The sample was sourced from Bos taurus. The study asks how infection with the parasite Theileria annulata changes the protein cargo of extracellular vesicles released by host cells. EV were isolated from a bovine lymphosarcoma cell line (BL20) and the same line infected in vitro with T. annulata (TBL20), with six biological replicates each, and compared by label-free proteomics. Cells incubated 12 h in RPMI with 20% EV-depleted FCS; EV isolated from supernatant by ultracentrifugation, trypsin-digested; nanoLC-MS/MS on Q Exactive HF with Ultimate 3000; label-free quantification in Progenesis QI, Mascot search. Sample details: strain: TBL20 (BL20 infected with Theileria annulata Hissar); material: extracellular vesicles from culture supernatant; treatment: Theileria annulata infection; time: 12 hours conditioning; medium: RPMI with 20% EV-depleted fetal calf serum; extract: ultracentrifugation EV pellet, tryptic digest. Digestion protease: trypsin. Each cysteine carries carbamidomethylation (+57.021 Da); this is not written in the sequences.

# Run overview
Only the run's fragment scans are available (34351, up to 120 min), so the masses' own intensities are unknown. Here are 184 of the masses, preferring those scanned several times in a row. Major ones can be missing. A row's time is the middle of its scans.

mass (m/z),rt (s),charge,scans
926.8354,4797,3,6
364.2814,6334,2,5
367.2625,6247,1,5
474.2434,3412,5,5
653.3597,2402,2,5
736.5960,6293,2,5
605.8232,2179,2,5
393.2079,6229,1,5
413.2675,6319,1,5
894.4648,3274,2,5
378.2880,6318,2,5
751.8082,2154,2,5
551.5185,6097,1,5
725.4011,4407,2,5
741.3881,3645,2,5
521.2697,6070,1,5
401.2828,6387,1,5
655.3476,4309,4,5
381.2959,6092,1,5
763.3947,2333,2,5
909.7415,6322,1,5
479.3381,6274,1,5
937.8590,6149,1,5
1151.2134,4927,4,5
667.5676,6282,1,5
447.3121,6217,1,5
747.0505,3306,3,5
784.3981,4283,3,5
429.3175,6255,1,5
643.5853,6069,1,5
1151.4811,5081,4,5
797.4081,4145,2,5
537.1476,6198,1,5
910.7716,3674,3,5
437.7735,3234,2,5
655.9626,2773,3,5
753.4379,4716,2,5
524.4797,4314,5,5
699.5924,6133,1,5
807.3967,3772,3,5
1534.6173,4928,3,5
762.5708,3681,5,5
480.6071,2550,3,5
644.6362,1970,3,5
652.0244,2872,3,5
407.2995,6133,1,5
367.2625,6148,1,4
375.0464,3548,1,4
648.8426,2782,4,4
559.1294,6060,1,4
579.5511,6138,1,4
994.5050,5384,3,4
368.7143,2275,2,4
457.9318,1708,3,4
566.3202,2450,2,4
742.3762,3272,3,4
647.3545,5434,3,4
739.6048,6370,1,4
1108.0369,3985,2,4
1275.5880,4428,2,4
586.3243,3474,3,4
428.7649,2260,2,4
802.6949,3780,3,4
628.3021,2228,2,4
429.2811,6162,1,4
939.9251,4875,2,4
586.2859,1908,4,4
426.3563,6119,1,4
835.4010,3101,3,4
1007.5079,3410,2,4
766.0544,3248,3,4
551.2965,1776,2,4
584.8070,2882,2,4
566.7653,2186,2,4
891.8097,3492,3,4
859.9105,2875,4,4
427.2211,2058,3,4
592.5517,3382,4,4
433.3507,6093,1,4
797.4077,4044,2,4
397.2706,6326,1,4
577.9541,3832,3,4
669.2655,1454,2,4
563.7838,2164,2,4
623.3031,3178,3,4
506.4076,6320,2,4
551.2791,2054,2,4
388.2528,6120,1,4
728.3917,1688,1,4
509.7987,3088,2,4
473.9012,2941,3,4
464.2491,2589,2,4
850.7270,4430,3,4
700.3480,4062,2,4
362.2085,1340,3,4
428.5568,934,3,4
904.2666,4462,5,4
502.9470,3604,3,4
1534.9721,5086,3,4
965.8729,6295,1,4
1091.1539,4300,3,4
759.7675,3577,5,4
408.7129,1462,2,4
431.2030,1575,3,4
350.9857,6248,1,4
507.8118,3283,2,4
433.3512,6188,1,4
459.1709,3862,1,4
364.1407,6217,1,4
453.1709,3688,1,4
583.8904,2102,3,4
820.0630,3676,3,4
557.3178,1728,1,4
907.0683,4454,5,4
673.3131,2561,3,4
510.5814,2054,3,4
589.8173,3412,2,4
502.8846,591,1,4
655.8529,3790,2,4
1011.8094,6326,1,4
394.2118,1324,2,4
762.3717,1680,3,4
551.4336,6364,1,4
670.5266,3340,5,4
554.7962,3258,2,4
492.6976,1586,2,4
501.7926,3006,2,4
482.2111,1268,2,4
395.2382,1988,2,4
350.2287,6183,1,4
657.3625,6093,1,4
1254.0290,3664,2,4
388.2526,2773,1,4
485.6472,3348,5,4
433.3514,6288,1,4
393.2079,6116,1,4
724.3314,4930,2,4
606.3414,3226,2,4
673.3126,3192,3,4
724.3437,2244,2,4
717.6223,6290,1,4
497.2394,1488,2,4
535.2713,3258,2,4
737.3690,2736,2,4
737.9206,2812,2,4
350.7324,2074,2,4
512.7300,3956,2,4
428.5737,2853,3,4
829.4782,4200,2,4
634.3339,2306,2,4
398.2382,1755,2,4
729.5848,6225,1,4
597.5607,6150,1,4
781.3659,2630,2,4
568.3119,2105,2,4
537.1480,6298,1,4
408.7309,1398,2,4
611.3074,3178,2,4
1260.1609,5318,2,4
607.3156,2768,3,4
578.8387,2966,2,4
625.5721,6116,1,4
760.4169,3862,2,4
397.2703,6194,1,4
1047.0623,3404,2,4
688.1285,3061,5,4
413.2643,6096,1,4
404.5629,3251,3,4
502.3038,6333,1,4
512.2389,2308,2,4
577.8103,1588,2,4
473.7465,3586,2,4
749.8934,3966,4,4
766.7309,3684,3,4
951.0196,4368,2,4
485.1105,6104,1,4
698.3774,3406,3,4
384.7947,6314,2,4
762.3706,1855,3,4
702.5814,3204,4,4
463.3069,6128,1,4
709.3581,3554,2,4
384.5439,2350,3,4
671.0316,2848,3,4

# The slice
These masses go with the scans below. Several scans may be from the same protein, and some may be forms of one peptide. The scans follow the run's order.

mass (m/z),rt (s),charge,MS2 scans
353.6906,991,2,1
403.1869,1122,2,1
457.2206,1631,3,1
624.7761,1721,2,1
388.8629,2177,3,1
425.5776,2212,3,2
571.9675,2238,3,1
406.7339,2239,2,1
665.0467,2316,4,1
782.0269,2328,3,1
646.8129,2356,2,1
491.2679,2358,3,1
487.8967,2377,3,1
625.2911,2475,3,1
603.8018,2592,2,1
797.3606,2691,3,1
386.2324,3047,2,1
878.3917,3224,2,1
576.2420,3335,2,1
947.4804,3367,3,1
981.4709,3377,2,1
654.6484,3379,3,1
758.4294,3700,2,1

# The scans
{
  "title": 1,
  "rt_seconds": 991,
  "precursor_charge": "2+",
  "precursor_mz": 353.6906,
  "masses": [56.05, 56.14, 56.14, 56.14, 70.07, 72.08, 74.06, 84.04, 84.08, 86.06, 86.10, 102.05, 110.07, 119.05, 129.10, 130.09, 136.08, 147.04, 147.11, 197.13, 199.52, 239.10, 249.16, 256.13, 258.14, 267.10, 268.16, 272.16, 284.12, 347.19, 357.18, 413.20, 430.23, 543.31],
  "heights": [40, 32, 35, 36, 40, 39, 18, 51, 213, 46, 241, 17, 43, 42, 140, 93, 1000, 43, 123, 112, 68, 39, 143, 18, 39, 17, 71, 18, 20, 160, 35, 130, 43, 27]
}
Annotation: none made
Match: no reliable match

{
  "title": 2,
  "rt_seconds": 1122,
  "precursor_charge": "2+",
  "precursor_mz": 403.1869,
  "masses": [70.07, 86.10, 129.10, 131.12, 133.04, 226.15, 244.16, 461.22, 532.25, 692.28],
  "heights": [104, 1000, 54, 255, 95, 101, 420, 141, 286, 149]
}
Annotation: imm(P) (70.07); imm(L/I) (86.10); y1-H2O (129.10); imm(C(cam)) (133.04); y2-H2O (226.15); y2 (244.16); y4 (461.22); y5 (532.25); y6 (692.28)
Match: LCAGCPK [99%]
From: Kininogen-1 (KNG1, P01044)

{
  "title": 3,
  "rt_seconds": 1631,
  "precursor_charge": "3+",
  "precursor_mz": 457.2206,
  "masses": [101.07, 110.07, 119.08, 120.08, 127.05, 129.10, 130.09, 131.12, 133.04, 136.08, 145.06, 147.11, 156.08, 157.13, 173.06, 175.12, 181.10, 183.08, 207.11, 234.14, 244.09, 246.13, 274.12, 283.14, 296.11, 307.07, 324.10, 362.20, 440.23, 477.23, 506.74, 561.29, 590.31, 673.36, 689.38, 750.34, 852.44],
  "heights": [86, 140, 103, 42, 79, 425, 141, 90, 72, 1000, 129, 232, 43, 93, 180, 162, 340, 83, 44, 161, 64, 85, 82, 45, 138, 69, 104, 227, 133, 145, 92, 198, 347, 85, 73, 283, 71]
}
Annotation: y1-H2O (129.10); y1-NH3 (130.09); imm(C(cam)) (133.04); imm(Y) (136.08); a2 (145.06); y1 (147.11); b2 (173.06); y2 (234.14); b3 (244.09); y8++ (506.74); y5 (561.29); y6 (689.38); y7 (852.44)
Match: DGAICYKPTESK via the M+1 peak [99%]
From: Lymphocyte antigen 75 (LY75, E1BC77)

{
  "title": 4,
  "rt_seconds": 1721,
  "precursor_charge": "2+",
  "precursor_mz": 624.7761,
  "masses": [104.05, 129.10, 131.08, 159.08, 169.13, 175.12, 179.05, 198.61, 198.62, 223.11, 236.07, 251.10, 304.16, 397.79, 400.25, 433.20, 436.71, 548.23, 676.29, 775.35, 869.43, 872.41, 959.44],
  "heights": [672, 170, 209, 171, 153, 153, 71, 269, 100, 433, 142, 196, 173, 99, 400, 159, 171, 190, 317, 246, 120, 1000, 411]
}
Annotation: imm(M) (104.05); a2 (131.08); b2 (159.08); y1 (175.12); y2 (304.16); y3 (433.20); y7++ (436.71); y4 (548.23); y5 (676.29); y6 (775.35); y7 (872.41); y8 (959.44)
Match: SAMSPVQDEER [99%]
From: Kininogen-1 (KNG1, P01044) (or a close relative)

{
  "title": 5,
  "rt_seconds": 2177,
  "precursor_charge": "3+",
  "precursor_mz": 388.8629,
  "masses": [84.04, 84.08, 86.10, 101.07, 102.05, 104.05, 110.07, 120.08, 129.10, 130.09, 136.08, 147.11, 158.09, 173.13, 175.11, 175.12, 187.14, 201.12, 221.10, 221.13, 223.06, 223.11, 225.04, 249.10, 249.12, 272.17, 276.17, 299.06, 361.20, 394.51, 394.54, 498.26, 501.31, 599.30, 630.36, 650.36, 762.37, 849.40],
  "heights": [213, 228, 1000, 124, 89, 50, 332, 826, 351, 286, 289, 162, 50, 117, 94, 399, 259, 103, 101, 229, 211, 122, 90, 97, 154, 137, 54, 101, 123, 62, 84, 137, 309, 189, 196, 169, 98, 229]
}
Annotation: imm(L/I) (86.10); imm(H) (110.07); imm(Y) (136.08); y1-NH3 (158.09); a2 (175.11); y1 (175.12); y2 (361.20); y3 (498.26); y4 (599.30); y5 (762.37); y6 (849.40)
Match: TTLSYTHWR [99%]
From: Lymphocyte antigen 75 (LY75, E1BC77)

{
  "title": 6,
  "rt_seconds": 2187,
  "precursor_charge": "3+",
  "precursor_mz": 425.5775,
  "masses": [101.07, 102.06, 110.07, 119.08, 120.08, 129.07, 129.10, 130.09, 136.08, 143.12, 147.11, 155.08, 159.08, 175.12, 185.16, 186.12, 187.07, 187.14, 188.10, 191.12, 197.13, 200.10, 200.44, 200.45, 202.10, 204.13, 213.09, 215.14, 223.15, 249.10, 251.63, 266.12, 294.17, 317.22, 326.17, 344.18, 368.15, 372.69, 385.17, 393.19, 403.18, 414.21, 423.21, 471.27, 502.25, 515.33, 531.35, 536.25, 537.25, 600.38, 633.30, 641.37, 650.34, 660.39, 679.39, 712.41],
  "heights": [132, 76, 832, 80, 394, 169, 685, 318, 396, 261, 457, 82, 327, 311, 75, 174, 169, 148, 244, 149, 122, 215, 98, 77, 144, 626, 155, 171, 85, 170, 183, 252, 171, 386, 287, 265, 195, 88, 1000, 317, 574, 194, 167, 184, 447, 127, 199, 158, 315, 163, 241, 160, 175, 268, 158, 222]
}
Annotation: imm(Q) (101.07); imm(E) (102.06); imm(H) (110.07); y1-H2O (129.10); y1-NH3 (130.09); y1 (147.11); y2-H2O (186.12); internal-TL-CO (187.14); internal-TL-H2O (197.13); b3++ (202.10); y2 (204.13); internal-TL (215.14); b2-NH3 (249.10); b4++ (251.63); b2 (266.12); y3 (317.22); internal-IET-H2O (326.17); internal-IET (344.18); b6++ (372.69); b3-H2O (385.17); b3 (403.18); b7-H2O++ (414.21); b7++ (423.21); b4 (502.25); y5 (531.35); y6 (660.39)
Match: HQHVIETLIGK [99%]
From: T-complex protein 1 subunit epsilon (CCT5, F1MWD3)

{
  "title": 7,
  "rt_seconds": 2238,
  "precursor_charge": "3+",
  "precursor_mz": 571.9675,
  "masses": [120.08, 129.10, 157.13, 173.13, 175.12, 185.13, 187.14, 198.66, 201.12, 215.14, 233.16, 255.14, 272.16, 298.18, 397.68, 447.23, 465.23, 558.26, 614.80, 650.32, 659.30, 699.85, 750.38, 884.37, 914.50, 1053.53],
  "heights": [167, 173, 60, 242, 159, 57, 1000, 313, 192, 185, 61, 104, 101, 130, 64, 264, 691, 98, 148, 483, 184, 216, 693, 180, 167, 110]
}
Annotation: internal-AL-CO (157.13); internal-TV-CO (173.13); y1 (175.12); internal-AL (185.13); a2 (187.14); internal-TV (201.12); b2 (215.14); internal-TVA (272.16); b3-H2O (298.18); y4 (447.23); y9++ (465.23); y11++ (558.26); y12++ (614.80); y13++ (650.32); y6 (659.30); y14++ (699.85); y15++ (750.38)
Match: TITVALADGGRPDNTGR [99%]
From: Alanine--tRNA ligase (AARS1, A0AAA9T5V4)

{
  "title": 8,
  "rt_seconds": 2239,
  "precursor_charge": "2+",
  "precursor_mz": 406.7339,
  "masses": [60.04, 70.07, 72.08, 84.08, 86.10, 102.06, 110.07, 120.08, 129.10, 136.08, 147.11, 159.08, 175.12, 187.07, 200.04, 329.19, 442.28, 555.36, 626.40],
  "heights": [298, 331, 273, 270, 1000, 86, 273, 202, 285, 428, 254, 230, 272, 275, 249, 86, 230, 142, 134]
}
Annotation: imm(P) (70.07); imm(L/I) (86.10); a2 (159.08); y1 (175.12); b2 (187.07); y4 (442.28); y5 (555.36); y6 (626.40)
Match: DAALGPIR [90%]
From: Spastin (SPAST, A2VDN5)

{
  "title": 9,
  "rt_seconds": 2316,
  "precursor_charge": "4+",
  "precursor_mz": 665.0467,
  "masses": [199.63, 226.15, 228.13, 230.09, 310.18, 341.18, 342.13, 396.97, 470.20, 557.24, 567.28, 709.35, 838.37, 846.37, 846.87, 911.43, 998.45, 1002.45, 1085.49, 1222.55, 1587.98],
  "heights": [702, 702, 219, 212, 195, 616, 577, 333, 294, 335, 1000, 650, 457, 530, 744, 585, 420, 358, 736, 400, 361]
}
Annotation: y2 (310.18); internal-PED (342.13); y3 (470.20); y4 (557.24); internal-PKPED (567.28); b7 (709.35); y15++ (846.37); y15++ isotope (846.87); y8 (911.43); y9 (998.45); y10 (1085.49); y11 (1222.55)
Match: AAPKPEDPCPEGWHSSPSGLSCYK [90%]
From: Lymphocyte antigen 75 (LY75, E1BC77)

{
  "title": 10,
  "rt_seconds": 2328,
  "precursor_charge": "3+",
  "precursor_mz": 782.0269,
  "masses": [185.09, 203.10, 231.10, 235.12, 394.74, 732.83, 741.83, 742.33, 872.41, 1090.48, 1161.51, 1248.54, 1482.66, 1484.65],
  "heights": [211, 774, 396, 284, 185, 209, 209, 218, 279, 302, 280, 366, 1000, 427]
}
Annotation: internal-SP (185.09); a2 (203.10); b2 (231.10); internal-PH (235.12); y13-H2O++ (732.83); y13++ (741.83); y13++ isotope (742.33); y7 (872.41); y9 (1090.48); y10 (1161.51); y11 (1248.54); y13 (1482.66)
Match: TEGSTTVSVPHSAMSPVQDEER [90%]
From: a variant or close relative of Kininogen-1 (KNG1, P01044)

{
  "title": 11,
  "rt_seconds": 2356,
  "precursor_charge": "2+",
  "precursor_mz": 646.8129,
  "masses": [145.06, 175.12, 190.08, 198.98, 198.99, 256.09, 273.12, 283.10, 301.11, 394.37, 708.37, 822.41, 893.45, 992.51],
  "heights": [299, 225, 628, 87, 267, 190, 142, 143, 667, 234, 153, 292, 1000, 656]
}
Annotation: y1 (175.12); a3 (273.12); b3-H2O (283.10); b3 (301.11); y8 (893.45); y9 (992.51)
Match: DANVLSEQGGFR [90%]
From: Calmodulin regulated spectrin associated protein 1 (CAMSAP1, F1MYW2)

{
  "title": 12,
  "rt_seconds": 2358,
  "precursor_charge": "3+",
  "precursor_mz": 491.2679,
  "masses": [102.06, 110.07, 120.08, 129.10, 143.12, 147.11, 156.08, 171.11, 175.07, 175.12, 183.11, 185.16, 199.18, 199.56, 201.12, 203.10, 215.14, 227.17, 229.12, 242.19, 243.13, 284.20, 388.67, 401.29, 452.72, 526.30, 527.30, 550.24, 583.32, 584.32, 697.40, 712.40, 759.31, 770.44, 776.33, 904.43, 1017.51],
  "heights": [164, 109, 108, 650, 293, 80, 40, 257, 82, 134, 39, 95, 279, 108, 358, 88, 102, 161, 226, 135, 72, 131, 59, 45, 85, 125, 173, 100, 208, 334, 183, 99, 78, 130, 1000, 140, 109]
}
Annotation: imm(E) (102.06); y1 (175.12); a2 (201.12); b2 (229.12); y6++ (388.67); y7++ (452.72); y4 (550.24); y6-NH3 (759.31); y6 (776.33); y7 (904.43); y8 (1017.51)
Match: VELLLKPESQCR [99%]
From: Phosphoribosylaminoimidazole carboxylase (PAICS, F1MN04)

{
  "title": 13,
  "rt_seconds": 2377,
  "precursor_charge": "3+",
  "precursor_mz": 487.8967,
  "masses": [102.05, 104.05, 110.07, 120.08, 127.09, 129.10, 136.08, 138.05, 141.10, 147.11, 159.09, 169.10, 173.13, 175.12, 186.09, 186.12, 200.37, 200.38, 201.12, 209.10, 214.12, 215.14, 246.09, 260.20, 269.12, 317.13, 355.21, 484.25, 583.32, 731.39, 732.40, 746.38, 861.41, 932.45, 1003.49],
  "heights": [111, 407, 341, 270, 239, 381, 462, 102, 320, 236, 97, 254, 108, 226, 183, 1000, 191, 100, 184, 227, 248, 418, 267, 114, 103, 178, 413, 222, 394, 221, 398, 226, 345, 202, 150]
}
Annotation: imm(E) (102.05); imm(M) (104.05); imm(H) (110.07); y1-H2O (129.10); imm(Y) (136.08); y1 (147.11); internal-NA (186.09); a2 (186.12); y2-NH3 (201.12); internal-HA (209.10); b2 (214.12); internal-MN (246.09); internal-MNA (317.13); y3 (355.21); y4 (484.25); y5 (583.32); y6 (746.38); y7 (861.41); y8 (932.45); y9 (1003.49)
Match: NVMNAADYVEHAK [99%]
From: Syntaxin 2 (STX2, F1MNQ8)

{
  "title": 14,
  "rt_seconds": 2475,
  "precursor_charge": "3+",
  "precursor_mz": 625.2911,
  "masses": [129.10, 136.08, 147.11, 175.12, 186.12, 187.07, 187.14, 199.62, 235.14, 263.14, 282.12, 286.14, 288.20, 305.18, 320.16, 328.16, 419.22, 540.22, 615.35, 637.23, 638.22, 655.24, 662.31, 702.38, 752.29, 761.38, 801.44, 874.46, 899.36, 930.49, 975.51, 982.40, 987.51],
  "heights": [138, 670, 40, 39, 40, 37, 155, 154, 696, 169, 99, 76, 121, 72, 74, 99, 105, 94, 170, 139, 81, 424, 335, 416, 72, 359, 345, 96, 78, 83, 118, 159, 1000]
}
Annotation: y1-H2O (129.10); y1 (147.11); y2-H2O (186.12); b3 (282.12); y3 (305.18); y4 (419.22); b6 (540.22); b7-H2O (637.23); b7 (655.24); y6 (662.31); b8 (752.29); y7 (761.38); y8 (874.46); b9 (899.36); y9 (975.51); b10-H2O (982.40)
Match: SGHSGNDPFTIVNENTGK [99%]
From: Lymphocyte antigen 75 (LY75, E1BC77)

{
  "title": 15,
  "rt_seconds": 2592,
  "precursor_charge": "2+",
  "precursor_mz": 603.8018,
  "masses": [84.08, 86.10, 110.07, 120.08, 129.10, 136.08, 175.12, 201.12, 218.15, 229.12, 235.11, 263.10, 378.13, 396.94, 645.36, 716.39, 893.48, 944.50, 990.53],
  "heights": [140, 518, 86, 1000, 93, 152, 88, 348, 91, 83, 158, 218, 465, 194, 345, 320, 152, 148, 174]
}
Annotation: imm(K-NH3) (84.08); imm(L/I) (86.10); imm(F) (120.08); y1-H2O (129.10); y2-NH3 (201.12); y2 (218.15); internal-DI (229.12); a2 (235.11); b2 (263.10); b3 (378.13); y6 (645.36); y7 (716.39); y9 (944.50)
Match: FDDIAGQELAK [99%]
From: Spastin (SPAST, A2VDN5)

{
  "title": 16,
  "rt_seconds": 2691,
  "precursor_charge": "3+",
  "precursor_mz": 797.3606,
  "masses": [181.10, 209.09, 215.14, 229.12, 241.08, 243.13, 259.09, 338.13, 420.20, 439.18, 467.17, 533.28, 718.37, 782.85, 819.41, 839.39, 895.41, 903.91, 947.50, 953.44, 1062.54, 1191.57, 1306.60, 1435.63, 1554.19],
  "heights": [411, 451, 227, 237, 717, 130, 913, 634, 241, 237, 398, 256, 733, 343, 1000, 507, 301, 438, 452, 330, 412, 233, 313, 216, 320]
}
Annotation: b2-H2O (209.09); internal-EL-CO (215.14); internal-EV (229.12); internal-EE-H2O (241.08); internal-EL (243.13); internal-EE (259.09); b3-H2O (338.13); y3 (420.20); b4-H2O (467.17); y4 (533.28); y6 (718.37); y13++ (782.85); y7 (819.41); y14++ (839.39); y15++ (903.91); y8 (947.50); y16++ (953.44); y9 (1062.54); y10 (1191.57); y11 (1306.60); y12 (1435.63)
Match: EPEEVELEEDEDKTGQLNMR [99%]
From: Solute carrier family 30 member 1 (SLC30A1, E1BN60)

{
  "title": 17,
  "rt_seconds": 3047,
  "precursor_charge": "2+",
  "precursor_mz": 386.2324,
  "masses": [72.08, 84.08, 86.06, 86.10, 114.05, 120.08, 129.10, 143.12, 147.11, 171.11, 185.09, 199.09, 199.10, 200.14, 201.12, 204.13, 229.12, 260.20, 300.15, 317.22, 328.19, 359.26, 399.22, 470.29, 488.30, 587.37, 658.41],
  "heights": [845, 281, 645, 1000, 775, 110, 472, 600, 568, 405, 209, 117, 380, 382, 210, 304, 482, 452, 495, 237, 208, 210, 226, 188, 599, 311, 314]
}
Annotation: imm(V) (72.08); imm(K-NH3) (84.08); a1 (86.06); imm(L/I) (86.10); b1 (114.05); y1-H2O (129.10); internal-AV-CO (143.12); y1 (147.11); internal-AV (171.11); b2 (185.09); internal-VE-CO (201.12); internal-VE (229.12); y2 (260.20); internal-AVE (300.15); internal-VEV (328.19); y3 (359.26); internal-AVEV (399.22); y4-H2O (470.29); y4 (488.30); y5 (587.37); y6 (658.41)
Match: (ac)-AAVEVLK [99%]
From: Phosphoribosylaminoimidazole carboxylase (PAICS, F1MN04)

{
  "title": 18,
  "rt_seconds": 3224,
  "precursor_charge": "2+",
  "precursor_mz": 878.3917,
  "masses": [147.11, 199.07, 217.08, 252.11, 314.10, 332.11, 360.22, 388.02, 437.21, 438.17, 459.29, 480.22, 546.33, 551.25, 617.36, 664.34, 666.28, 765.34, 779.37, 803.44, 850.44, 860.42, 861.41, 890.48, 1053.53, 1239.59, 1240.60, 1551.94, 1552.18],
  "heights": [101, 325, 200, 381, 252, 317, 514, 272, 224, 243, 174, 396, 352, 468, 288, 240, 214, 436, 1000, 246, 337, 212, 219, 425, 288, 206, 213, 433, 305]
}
Annotation: y1 (147.11); b2-H2O (199.07); b2 (217.08); b3-H2O (314.10); b3 (332.11); y4 (360.22); y5 (459.29); y6 (546.33); y7 (617.36); y8 (803.44); y9 (890.48); y10 (1053.53); y12 (1239.59); y12 isotope (1240.60)
Match: DTDANGEYSWASVGGVK [99%]
From: Lymphocyte antigen 75 (LY75, E1BC77)

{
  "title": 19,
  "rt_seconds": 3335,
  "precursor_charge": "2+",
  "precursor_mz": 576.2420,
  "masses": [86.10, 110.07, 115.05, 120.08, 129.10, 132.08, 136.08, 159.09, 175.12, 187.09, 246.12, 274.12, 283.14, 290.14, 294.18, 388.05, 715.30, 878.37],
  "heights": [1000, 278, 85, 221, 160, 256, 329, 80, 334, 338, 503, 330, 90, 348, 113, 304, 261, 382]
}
Annotation: imm(F) (120.08); imm(Y) (136.08); imm(W) (159.09); y1 (175.12); a2 (246.12); b2 (274.12); y2 (290.14); y5 (715.30); y6 (878.37)
Match: SWYFYDDR [99%]
From: Lymphocyte antigen 75 (LY75, E1BC77)

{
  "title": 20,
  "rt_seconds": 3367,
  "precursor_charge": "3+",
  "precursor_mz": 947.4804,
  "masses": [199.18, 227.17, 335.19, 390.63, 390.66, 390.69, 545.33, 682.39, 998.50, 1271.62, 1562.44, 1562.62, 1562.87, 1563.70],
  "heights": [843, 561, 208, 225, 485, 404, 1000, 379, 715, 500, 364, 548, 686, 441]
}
Annotation: a2 (199.18); b2 (227.17); y3 (335.19); y5 (545.33); y9 (998.50); y11 (1271.62); y13 (1563.70)
Match: LITPAEGPVVTAQYECLGCVHPISTK [90%]
From: Kininogen-1 (KNG1, P01044) (or a close relative)

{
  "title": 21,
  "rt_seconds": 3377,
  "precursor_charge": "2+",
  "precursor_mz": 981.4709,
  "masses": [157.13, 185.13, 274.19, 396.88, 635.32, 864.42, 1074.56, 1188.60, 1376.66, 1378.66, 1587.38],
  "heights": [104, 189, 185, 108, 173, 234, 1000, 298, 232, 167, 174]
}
Annotation: a2 (157.13); b2 (185.13); y2 (274.19); y5 (635.32); y7 (864.42); y9 (1074.56); y10 (1188.60); y12 (1376.66)
Match: ALAENSGMNPIQTMTEVR [90%]
From: T-complex protein 1 subunit epsilon (CCT5, F1MWD3)

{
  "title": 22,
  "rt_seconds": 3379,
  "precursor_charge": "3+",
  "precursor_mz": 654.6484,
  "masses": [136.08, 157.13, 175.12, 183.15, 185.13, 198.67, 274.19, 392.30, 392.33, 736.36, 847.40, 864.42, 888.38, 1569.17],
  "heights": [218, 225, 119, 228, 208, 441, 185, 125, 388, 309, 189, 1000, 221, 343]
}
Same neutral mass as scan 21, in a different charge state and at about the same time. Shared peaks include that scan's b2, y2 and y7.
Annotation: a2 (157.13); y1 (175.12); b2 (185.13); y2 (274.19); y6 (736.36); y7 (864.42); b9 (888.38)
Match: ALAENSGMNPIQTMTEVR [90%]
From: T-complex protein 1 subunit epsilon (CCT5, F1MWD3)

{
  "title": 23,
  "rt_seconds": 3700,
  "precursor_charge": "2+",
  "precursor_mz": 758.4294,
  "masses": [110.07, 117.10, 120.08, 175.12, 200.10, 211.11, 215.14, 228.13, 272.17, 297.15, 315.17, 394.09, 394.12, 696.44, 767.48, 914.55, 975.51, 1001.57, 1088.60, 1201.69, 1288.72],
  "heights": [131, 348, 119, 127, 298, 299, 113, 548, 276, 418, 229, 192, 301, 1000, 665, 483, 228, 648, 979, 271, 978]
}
Annotation: none made
Match: no confident match

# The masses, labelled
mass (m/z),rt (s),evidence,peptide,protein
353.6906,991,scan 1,unknown,-
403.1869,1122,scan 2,LCAGCPK,KNG1
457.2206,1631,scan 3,DGAICYKPTESK via the M+1 peak,LY75
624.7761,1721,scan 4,SAMSPVQDEER,KNG1 (or a close relative)
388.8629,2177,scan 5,TTLSYTHWR,LY75
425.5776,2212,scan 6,HQHVIETLIGK,CCT5
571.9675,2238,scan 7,TITVALADGGRPDNTGR,AARS1
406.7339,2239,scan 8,DAALGPIR,SPAST
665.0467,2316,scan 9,AAPKPEDPCPEGWHSSPSGLSCYK,LY75
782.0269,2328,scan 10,TEGSTTVSVPHSAMSPVQDEER,a variant or close relative of KNG1
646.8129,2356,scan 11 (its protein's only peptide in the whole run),DANVLSEQGGFR,CAMSAP1 (rests on one peptide)
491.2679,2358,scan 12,VELLLKPESQCR,PAICS
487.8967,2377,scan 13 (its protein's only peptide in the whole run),NVMNAADYVEHAK,STX2 (rests on one peptide)
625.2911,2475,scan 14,SGHSGNDPFTIVNENTGK,LY75
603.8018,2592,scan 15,FDDIAGQELAK,SPAST
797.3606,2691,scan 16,EPEEVELEEDEDKTGQLNMR,SLC30A1
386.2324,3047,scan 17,(ac)-AAVEVLK,PAICS
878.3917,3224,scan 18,DTDANGEYSWASVGGVK,LY75
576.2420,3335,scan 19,SWYFYDDR,LY75
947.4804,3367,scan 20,LITPAEGPVVTAQYECLGCVHPISTK,KNG1 (or a close relative)
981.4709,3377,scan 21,ALAENSGMNPIQTMTEVR,CCT5
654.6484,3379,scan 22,ALAENSGMNPIQTMTEVR,CCT5
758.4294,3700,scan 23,unknown,-

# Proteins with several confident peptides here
- Scans 2, 4, 10 and 20: 4 peptides of Kininogen-1 (KNG1, P01044) or of its close relatives.
- Scans 3, 5, 9, 14, 18 and 19: 6 peptides of Lymphocyte antigen 75 (LY75, E1BC77). These scans cover residues 28-45, 563-579, 636-659, 766-773, 1330-1338 and 1508-1519 of its 1732 residues.
- Scans 6, 21 and 22: 2 peptides of T-complex protein 1 subunit epsilon (CCT5, F1MWD3). These scans cover residues 461-478 and 503-513 of its 541 residues.
- Scans 8 and 15: 2 peptides of Spastin (SPAST, A2VDN5). These scans cover residues 339-349 and 553-560 of its 614 residues.
- Scans 12 and 17: 2 peptides of Phosphoribosylaminoimidazole carboxylase (PAICS, F1MN04). These scans cover residues 484-490 and 738-749 of its 907 residues.